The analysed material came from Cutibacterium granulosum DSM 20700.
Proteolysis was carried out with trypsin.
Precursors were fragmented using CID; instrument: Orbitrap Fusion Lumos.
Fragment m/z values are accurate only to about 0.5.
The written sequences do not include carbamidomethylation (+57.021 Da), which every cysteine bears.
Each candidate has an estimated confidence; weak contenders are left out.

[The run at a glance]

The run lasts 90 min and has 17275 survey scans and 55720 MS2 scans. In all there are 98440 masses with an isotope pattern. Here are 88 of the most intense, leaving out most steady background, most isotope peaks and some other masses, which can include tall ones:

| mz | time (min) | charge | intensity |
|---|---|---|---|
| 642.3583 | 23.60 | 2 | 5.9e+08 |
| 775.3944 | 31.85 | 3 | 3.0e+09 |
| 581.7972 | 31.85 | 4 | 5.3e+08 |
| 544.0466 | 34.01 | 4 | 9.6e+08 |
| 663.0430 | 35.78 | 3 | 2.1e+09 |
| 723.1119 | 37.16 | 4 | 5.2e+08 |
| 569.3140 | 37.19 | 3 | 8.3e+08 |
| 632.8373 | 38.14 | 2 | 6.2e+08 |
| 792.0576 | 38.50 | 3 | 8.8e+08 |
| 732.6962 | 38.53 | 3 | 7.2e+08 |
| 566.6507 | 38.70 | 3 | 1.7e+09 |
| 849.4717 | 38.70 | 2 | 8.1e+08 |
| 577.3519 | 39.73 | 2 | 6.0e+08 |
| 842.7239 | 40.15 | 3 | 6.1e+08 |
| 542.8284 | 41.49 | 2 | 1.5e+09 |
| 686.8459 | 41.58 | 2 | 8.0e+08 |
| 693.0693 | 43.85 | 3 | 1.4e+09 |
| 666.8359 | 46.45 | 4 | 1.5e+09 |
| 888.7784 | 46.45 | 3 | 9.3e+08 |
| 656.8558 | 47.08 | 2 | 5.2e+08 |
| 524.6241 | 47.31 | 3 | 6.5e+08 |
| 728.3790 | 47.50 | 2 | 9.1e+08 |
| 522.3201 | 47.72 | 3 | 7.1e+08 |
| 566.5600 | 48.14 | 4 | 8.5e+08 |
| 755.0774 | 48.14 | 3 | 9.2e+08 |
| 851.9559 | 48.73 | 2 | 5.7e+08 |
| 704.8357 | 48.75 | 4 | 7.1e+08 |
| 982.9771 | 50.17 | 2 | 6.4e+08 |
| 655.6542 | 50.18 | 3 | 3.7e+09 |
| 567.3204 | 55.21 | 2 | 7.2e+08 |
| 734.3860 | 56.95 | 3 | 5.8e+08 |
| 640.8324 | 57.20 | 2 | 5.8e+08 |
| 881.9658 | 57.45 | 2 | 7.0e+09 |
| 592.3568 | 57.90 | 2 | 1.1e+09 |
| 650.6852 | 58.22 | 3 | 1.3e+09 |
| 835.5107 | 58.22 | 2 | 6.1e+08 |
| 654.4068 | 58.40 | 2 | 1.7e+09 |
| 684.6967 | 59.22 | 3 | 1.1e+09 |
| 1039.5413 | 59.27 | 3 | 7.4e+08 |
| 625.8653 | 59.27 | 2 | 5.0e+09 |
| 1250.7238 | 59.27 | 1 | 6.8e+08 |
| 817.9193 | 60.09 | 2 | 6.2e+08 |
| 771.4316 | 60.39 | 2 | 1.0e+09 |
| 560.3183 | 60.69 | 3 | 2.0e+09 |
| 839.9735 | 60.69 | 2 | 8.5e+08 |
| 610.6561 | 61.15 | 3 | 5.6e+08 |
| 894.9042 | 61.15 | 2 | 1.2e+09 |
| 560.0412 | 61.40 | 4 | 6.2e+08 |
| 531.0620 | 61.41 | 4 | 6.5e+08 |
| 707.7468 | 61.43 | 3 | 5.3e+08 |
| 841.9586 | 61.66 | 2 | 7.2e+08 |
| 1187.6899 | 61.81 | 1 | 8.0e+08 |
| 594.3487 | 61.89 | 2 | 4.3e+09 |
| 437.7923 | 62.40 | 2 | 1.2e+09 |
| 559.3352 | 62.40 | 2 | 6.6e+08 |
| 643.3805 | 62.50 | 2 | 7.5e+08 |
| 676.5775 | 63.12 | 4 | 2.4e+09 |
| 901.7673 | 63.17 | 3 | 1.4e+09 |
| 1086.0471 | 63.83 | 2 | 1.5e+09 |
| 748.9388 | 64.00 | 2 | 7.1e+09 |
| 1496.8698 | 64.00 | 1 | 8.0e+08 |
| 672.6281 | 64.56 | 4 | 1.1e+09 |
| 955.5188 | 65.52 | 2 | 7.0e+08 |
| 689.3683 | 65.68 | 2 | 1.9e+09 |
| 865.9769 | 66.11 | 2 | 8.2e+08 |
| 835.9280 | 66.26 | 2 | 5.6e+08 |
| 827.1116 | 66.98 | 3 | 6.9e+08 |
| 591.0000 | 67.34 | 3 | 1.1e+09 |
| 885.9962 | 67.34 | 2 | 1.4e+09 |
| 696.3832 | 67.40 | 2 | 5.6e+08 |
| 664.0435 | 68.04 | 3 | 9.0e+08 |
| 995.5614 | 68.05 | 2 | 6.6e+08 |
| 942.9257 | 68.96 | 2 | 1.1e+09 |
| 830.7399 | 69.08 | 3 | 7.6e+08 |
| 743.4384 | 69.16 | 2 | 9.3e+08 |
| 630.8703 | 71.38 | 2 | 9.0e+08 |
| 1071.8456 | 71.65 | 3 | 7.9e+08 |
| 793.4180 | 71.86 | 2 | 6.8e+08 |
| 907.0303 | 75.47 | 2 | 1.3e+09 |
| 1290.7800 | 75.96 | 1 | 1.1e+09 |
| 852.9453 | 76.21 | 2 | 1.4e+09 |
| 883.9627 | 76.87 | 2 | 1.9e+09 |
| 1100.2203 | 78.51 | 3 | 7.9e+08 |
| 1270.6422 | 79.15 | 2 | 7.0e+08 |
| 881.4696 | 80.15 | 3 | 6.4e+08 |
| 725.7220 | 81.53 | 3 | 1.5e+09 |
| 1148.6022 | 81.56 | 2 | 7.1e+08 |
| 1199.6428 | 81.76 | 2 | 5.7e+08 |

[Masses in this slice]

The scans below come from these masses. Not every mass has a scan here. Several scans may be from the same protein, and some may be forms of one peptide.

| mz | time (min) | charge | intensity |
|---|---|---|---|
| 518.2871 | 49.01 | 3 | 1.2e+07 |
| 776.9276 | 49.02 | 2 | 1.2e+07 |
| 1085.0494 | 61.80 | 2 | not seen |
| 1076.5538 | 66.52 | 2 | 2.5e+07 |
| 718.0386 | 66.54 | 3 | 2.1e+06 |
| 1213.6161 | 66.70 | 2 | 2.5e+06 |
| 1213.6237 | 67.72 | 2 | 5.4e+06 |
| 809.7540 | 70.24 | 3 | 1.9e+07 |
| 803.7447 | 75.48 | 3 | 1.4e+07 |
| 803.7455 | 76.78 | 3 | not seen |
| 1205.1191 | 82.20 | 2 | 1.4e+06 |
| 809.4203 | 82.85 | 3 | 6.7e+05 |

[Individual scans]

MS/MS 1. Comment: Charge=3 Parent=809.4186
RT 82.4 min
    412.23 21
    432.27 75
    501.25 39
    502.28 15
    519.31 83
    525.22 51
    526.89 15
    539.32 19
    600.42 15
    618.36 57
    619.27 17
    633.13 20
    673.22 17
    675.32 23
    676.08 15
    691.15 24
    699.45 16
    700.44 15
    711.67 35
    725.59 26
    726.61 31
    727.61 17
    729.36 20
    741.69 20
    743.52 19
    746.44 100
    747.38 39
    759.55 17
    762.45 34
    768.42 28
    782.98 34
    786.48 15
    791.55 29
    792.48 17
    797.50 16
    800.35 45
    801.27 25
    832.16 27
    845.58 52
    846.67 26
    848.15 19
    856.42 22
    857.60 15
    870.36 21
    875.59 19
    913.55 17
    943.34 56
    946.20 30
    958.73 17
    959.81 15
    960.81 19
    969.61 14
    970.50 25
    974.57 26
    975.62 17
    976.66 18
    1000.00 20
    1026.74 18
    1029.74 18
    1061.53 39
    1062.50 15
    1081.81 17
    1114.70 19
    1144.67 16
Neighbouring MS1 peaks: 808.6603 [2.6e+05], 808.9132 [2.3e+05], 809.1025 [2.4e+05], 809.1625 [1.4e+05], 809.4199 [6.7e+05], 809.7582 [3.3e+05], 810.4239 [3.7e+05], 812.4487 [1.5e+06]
Possible identities: {"QADNLFANLSAHDALVQVSGSLR": "secure"}
Source protein: Fumarate hydratase class II (fumC, A0A9X5LTD8)
Fragment assignments:
432.27,y4
519.31,y5
525.22,b5-17
618.36,y6
619.27,y6 13C
699.45,b13(2+)
729.36,y7-17
746.44,y7
747.38,y7 13C
791.55,b15(2+)
845.58,y8
846.67,y8 13C
856.42,b8-18
857.60,b8-18 13C
943.34,y18(2+)
970.50,b9-17
1026.74,b20(2+)
1029.74,y10
1144.67,y11

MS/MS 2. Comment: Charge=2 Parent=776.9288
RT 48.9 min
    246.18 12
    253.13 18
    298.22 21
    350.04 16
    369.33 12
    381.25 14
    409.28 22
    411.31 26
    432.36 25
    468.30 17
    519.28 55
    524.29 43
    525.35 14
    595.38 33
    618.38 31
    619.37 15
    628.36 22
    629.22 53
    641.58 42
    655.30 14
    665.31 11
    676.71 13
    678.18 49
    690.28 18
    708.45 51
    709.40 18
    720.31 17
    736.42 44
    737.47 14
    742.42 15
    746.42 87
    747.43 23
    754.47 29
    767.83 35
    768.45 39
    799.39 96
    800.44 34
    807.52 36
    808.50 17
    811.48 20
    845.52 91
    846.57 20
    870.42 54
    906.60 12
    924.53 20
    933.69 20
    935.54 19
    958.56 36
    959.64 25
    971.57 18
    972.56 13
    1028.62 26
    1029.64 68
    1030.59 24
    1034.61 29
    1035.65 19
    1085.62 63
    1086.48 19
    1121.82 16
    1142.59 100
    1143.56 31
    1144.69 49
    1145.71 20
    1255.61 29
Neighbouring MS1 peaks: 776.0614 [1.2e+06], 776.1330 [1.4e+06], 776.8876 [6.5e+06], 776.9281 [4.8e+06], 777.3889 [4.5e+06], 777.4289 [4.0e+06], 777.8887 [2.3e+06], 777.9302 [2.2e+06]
Compared with scan 1, the neutral mass is about 873.39 Da lighter. Shared peaks include that scan's y4, y5, y6, y7, y8, y10 and y11.
Possible identities: {"LSAHDALVQVSGSLR": "secure"}
Source protein: Fumarate hydratase class II (fumC, A0A9X5LTD8)
Fragment assignments:
381.25,a4
409.28,b4
432.36,y4
468.30,b9(2+)
519.28,y5
524.29,b5
525.35,b5 13C
595.38,b6
618.38,y6
619.37,y6 13C
641.58,y12(2+)
708.45,b7
709.40,b7 13C
746.42,y7
747.43,y7 13C
767.83,precursor-18(2+)
807.52,b8
808.50,b8 13C
845.52,y8
846.57,y8 13C
935.54,b9
958.56,y9
959.64,y9 13C
1029.64,y10
1030.59,y10 13C
1034.61,b10
1035.65,b10 13C
1144.69,y11
1145.71,y11 13C

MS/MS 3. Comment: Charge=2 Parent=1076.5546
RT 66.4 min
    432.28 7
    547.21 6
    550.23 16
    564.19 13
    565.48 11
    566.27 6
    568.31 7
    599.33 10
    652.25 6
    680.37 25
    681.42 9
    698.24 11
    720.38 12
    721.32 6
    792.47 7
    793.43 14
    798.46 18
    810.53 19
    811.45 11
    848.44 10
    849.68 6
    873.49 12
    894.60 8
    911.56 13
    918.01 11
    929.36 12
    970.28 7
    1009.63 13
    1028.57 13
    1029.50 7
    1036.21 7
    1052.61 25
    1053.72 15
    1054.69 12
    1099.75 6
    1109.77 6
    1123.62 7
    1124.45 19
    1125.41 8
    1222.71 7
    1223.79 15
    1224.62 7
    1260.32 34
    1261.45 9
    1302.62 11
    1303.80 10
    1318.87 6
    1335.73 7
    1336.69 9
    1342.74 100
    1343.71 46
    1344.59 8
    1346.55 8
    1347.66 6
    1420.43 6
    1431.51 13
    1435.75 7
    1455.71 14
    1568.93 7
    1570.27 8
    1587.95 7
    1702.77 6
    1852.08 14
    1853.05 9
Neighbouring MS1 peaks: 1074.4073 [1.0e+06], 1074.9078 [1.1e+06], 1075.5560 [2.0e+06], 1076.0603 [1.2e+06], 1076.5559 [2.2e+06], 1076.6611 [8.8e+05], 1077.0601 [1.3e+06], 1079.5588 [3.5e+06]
Possible identities: {"NGIGELLIPENEPGSSIMPGK": "probable"}
Source protein: Fumarate hydratase class II (fumC, A0A9X5LTD8)
Fragment assignments:
432.28,y4
680.37,b7-17
681.42,b7-17 13C
792.47,b8-18
793.43,b8-17
810.53,b8
811.45,b8 13C
873.49,y9
1099.75,y11-17
1342.74,y13
1343.71,y13 13C
1455.71,y14
1568.93,y15
1702.77,b17-18
1852.08,b18
1853.05,b18 13C

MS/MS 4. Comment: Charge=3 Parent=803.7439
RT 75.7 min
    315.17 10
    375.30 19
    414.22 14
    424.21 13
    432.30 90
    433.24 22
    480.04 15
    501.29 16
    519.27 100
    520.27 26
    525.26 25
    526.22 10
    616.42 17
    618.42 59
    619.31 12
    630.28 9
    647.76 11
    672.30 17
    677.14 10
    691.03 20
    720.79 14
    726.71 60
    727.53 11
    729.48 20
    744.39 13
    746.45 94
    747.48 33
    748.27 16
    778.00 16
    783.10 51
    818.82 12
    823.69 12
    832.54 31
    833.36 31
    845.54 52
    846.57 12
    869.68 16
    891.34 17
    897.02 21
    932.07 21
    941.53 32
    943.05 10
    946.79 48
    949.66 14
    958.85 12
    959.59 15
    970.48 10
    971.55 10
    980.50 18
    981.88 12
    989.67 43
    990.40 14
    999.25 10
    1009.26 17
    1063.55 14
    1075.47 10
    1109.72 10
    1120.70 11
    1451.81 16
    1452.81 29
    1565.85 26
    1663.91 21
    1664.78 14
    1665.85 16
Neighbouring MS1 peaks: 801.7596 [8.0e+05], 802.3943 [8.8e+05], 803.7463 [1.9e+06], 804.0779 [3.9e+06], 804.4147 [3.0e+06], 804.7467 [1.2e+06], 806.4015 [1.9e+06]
Relative to scan 1, the neutral mass is about 17.02 Da lighter. Recurring here: that scan's y4, y5, y6, y7, y8 and y18(2+). Moved by the same mass, divided by the ion's charge: that scan's b13(2+) to 691.03, b15(2+) to 783.10.
Possible identities: {"(-17.03)-QADNLFANLSAHDALVQVSGSLR": "secure"}
Source protein: Fumarate hydratase class II (fumC, A0A9X5LTD8)
Fragment assignments:
375.30,y3
432.30,y4
433.24,y4 13C
480.04,y9(2+)
501.29,y5-18
519.27,y5
520.27,y5 13C
525.26,b5
526.22,b5 13C
618.42,y6
619.31,y6 13C
672.30,b6
677.14,y13(2+)
691.03,b13(2+)
720.79,y14(2+)
726.71,b14(2+)
729.48,y7-17
746.45,y7
747.48,y7 13C
783.10,b15(2+)
823.69,b16-18(2+)
832.54,b16(2+)
845.54,y8
846.57,y8 13C
869.68,y17(2+)
943.05,y18(2+)
970.48,b9
980.50,b19-18(2+)
989.67,b19(2+)
1009.26,b20-18(2+)
1451.81,b14
1663.91,b16
1664.78,b16 13C

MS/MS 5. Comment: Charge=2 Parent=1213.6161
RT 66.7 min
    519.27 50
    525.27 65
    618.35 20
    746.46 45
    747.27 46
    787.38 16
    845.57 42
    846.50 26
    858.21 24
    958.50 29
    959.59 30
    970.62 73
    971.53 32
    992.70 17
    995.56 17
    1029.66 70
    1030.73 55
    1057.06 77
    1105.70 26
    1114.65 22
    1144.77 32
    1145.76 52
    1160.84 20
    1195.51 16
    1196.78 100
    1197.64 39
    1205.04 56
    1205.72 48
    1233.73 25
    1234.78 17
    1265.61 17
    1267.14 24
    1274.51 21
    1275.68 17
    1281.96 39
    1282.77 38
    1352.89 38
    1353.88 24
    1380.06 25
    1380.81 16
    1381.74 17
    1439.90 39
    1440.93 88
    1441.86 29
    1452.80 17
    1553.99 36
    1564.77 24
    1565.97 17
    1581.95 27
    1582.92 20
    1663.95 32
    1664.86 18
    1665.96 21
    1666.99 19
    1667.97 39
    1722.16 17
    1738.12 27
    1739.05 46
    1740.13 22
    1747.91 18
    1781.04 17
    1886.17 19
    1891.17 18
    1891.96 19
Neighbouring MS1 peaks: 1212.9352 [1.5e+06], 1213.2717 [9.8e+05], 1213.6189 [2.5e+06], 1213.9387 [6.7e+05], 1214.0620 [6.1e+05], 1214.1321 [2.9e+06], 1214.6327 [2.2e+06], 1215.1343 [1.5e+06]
Same neutral mass as scan 1, in a different charge state, but 16 min earlier. Shared peaks include scan 1's y5, y6, y7, y8, y10 and y11.
Possible identities: {"QADNLFANLSAHDALVQVSGSLR": "probable"}
Source protein: Fumarate hydratase class II (fumC, A0A9X5LTD8)
Fragment assignments:
519.27,y5
525.27,b5-17
618.35,y6
746.46,y7
845.57,y8
958.50,y9
959.59,a9
970.62,b9-17
971.53,b9-17 13C
1029.66,y10
1030.73,y10 13C
1057.06,y20(2+)
1144.77,y11
1145.76,b11
1205.04,precursor-18(2+)
1265.61,b12-17
1281.96,y12
1352.89,y13
1353.88,y13 13C
1439.90,y14
1564.77,b15-17
1581.95,b15
1582.92,b15 13C
1738.12,y17
1781.04,a17
1891.17,b18-17

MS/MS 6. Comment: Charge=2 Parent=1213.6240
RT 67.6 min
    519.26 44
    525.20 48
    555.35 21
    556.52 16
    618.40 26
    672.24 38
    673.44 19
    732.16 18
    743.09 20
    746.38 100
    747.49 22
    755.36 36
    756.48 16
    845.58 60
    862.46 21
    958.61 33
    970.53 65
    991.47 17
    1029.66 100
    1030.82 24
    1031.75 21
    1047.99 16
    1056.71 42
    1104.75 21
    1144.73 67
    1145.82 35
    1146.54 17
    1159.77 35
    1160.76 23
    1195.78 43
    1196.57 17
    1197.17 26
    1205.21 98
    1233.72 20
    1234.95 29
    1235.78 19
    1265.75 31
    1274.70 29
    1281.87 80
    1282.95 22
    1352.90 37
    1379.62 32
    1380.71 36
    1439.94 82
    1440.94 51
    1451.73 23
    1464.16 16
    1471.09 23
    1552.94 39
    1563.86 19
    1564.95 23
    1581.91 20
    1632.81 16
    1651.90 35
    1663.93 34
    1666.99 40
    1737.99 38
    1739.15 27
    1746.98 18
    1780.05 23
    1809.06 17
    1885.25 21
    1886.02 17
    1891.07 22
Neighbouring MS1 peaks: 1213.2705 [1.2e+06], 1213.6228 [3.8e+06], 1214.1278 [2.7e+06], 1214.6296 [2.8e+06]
Same neutral mass as scan 1, at another charge, but 15 min earlier. Recurring here: scan 1's y5, y6, y7, y8, y10 and y11.
Possible identities: {"QADNLFANLSAHDALVQVSGSLR": "secure"}
Source protein: Fumarate hydratase class II (fumC, A0A9X5LTD8)
Fragment assignments:
519.26,y5
618.40,y6
746.38,y7
747.49,y7 13C
845.58,y8
958.61,y9
970.53,b9-17
1029.66,y10
1030.82,y10 13C
1056.71,y20(2+)
1144.73,y11
1145.82,y11 13C
1281.87,y12
1282.95,y12 13C
1352.90,y13
1380.71,b13-17
1439.94,y14
1440.94,y14 13C
1451.73,b14-17
1552.94,y15
1563.86,b15-18
1581.91,b15
1663.93,b16-17
1666.99,y16
1737.99,y17
1739.15,y17 13C
1809.06,b17
1885.25,y18
1891.07,b18-17

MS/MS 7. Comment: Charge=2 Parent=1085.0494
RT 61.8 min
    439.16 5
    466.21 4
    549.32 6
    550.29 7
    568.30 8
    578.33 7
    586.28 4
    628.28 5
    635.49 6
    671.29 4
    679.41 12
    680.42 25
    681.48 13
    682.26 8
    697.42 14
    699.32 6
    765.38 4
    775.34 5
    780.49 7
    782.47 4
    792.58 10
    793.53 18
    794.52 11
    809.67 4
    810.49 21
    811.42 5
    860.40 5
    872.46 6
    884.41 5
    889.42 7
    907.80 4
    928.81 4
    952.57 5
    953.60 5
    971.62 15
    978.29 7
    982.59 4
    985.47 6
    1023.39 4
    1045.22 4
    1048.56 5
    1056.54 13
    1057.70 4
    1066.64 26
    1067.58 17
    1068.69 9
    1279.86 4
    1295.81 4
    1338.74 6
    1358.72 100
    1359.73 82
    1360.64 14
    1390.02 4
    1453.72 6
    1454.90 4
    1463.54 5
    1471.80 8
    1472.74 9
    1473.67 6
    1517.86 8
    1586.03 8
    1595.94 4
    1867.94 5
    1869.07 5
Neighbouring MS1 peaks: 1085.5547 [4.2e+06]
Possible identities: {"NGIGELLIPENEPGSSIM(+15.99)PGK picked at isotope +1": "favoured"}
Source protein: Fumarate hydratase class II (fumC, A0A9X5LTD8), if the peptide is right
Fragment assignments:
679.41,b7-18
680.42,b7-17
681.48,b7-17 13C
697.42,b7
775.34,y8-17
782.47,a8
792.58,b8-18 or y8
793.53,b8-17
794.52,b8-17 13C
810.49,b8
811.42,b8 13C
872.46,y9-17
889.42,y9
1358.72,y13
1359.73,y13 13C
1453.72,y14-18
1454.90,y14-18 13C
1471.80,y14
1472.74,y14 13C
1867.94,b18
1869.07,b18 13C

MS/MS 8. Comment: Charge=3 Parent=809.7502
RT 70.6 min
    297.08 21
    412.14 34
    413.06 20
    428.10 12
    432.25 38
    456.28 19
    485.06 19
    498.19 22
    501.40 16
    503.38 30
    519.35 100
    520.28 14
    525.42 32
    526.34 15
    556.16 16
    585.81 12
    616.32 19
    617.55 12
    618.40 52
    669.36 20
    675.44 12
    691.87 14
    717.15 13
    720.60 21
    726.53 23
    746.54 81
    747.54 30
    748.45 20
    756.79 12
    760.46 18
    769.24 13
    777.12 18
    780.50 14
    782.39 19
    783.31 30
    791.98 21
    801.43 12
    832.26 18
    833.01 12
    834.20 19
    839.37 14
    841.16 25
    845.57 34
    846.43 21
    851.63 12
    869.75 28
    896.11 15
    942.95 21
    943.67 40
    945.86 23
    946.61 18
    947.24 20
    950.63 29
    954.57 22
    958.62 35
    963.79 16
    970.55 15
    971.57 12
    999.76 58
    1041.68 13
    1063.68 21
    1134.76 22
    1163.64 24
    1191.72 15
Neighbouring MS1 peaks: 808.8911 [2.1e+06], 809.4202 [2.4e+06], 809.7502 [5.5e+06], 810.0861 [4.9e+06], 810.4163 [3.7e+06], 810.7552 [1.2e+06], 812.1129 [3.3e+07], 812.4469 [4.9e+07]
Possible identities: {"QADN(+0.98)LFANLSAHDALVQVSGSLR": "uncertain", "Q(+0.98)ADNLFANLSAHDALVQVSGSLR": "outside chance", "QADNLFAN(+0.98)LSAHDALVQVSGSLR": "outside chance"}
Too few site-determining ions to place the modification firmly.
Source protein: Fumarate hydratase class II (fumC, A0A9X5LTD8)
Fragment assignments, assuming the first:
412.14,b4-18
432.25,y4
519.35,y5
520.28,y5 13C
618.40,y6
720.60,y14(2+)
726.53,b14-18(2+)
746.54,y7
747.54,y7 13C
777.12,y15(2+)
791.98,b15(2+)
834.20,y16(2+)
845.57,y8
846.43,y8 13C
869.75,y17(2+)
958.62,y9
970.55,b9-18
999.76,y19(2+)

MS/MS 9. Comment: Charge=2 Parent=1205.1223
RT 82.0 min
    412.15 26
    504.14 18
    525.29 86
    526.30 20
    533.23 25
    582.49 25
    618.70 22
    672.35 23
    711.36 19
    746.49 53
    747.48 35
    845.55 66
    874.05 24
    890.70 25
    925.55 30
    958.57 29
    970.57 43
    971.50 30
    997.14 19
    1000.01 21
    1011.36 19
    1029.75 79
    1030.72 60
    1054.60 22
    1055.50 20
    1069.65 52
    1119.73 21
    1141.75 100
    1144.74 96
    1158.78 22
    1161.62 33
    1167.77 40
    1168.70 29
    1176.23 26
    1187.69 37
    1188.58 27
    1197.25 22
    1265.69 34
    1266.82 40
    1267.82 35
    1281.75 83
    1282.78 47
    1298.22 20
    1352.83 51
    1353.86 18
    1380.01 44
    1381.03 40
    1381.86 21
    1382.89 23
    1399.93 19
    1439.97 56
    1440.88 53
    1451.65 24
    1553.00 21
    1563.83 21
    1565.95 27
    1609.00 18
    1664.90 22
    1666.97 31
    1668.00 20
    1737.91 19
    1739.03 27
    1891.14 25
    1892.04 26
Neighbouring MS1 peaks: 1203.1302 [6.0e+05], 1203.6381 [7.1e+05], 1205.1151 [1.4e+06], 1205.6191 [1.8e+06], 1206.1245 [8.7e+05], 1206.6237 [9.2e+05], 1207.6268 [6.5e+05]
Same neutral mass as scan 4, at another charge, but 6 min later. Recurring here: that scan's b5, b6, b9, b14, y7 and y8.
Possible identities: {"(-17.03)-QADNLFANLSAHDALVQVSGSLR": "probable"}
Source protein: Fumarate hydratase class II (fumC, A0A9X5LTD8)
Fragment assignments:
412.15,b4
525.29,b5
526.30,b5 13C
672.35,b6
746.49,y7
845.55,y8
958.57,y9
970.57,b9
971.50,b9 13C
1029.75,y10
1030.72,y10 13C
1144.74,y11
1265.69,b12
1281.75,y12
1282.78,y12 13C
1352.83,y13
1353.86,y13 13C
1439.97,y14
1440.88,y14 13C
1451.65,b14
1553.00,y15
1666.97,y16
1668.00,y16 13C
1737.91,y17
1891.14,b18
1892.04,b18 13C

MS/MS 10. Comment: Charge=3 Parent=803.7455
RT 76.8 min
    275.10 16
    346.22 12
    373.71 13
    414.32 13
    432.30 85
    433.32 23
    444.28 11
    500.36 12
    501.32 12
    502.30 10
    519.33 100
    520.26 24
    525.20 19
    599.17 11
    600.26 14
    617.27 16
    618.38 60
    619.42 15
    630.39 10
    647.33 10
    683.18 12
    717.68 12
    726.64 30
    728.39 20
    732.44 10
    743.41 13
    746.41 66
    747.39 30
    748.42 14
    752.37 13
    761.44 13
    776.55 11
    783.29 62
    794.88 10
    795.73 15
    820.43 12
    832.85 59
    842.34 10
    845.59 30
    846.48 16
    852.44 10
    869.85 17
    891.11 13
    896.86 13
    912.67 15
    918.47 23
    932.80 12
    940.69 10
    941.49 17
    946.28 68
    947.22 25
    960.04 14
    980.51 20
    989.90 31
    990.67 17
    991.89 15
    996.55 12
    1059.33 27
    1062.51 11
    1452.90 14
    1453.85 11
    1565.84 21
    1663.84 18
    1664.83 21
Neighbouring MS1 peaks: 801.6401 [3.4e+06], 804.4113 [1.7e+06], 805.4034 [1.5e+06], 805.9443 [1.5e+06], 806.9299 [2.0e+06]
Same precursor as scan 4. The peaks in common include that scan's b16(2+), b19(2+), y4, y5, y6, y7, y8 and y17(2+).
Possible identities: {"(-17.03)-QADNLFANLSAHDALVQVSGSLR": "probable"}
Source protein: Fumarate hydratase class II (fumC, A0A9X5LTD8)
Fragment assignments:
373.71,y7(2+)
414.32,y4-18
432.30,y4
433.32,y4 13C
501.32,y5-18
519.33,y5
520.26,y5 13C
525.20,b5
618.38,y6
619.42,y6 13C
726.64,b14(2+)
728.39,y7-18
743.41,b7
746.41,y7
747.39,y7 13C
783.29,b15(2+)
832.85,b16(2+)
845.59,y8
846.48,y8 13C
869.85,y17(2+)
896.86,b17(2+)
940.69,y9-18
946.28,b18(2+)
980.51,b19-18(2+)
989.90,b19(2+)
1663.84,b16
1664.83,b16 13C

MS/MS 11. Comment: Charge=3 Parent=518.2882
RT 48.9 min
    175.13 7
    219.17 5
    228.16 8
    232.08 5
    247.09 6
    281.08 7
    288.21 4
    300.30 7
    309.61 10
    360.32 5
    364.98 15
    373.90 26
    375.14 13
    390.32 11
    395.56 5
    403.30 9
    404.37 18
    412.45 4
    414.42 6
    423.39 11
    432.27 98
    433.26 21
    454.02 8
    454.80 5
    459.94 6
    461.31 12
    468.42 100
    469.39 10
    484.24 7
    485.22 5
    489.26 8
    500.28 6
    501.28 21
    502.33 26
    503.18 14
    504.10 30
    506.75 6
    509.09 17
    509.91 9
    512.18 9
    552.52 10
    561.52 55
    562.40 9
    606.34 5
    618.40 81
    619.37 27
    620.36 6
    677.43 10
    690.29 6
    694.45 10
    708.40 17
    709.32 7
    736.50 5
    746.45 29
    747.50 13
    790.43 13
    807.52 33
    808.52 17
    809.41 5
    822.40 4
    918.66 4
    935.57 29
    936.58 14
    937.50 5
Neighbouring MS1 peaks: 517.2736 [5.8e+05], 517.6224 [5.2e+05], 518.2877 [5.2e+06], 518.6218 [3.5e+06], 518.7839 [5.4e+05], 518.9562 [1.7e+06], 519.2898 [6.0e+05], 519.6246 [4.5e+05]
Same neutral mass as scan 2, in a different charge state and at about the same time. The peaks in common include that scan's b7, b8, b9, b9(2+), y4, y6 and y7.
Possible identities: {"LSAHDALVQVSGSLR": "secure"}
Source protein: Fumarate hydratase class II (fumC, A0A9X5LTD8)
Fragment assignments:
175.13,y1
288.21,y2
373.90,y7(2+)
404.37,b8(2+)
423.39,y8(2+)
432.27,y4
433.26,y4 13C
468.42,b9(2+)
501.28,y5-18
502.33,y5-17
552.52,b11-18(2+)
561.52,b11(2+)
618.40,y6
619.37,y6 13C
708.40,b7
709.32,b7 13C
746.45,y7
747.50,y7 13C
807.52,b8
808.52,b8 13C
935.57,b9
936.58,b9 13C

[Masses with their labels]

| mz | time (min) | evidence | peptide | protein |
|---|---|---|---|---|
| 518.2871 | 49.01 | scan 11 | LSAHDALVQVSGSLR | fumC |
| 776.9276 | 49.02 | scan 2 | LSAHDALVQVSGSLR | fumC |
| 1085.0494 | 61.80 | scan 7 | NGIGELLIPENEPGSSIM(+15.99)PGK picked at isotope +1 (uncertain) | fumC, if the peptide is right |
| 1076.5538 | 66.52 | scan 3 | NGIGELLIPENEPGSSIMPGK | fumC |
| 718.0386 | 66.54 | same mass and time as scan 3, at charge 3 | NGIGELLIPENEPGSSIMPGK | fumC |
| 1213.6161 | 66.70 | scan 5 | QADNLFANLSAHDALVQVSGSLR | fumC |
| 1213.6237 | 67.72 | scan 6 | QADNLFANLSAHDALVQVSGSLR | fumC |
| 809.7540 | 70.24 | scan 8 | QADN(+0.98)LFANLSAHDALVQVSGSLR (site uncertain) | fumC |
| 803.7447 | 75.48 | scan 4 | (-17.03)-QADNLFANLSAHDALVQVSGSLR | fumC |
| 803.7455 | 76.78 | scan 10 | (-17.03)-QADNLFANLSAHDALVQVSGSLR | fumC |
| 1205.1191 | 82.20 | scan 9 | (-17.03)-QADNLFANLSAHDALVQVSGSLR | fumC |
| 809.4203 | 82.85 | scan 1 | QADNLFANLSAHDALVQVSGSLR | fumC |

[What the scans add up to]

- Scans 1, 2, 3, 4, 5, 6, 8, 9, 10 and 11: 3 peptides of Fumarate hydratase class II (fumC, A0A9X5LTD8). These scans cover residues 262-284 and 306-326 of its 469 residues. Scan 7 may belong here too.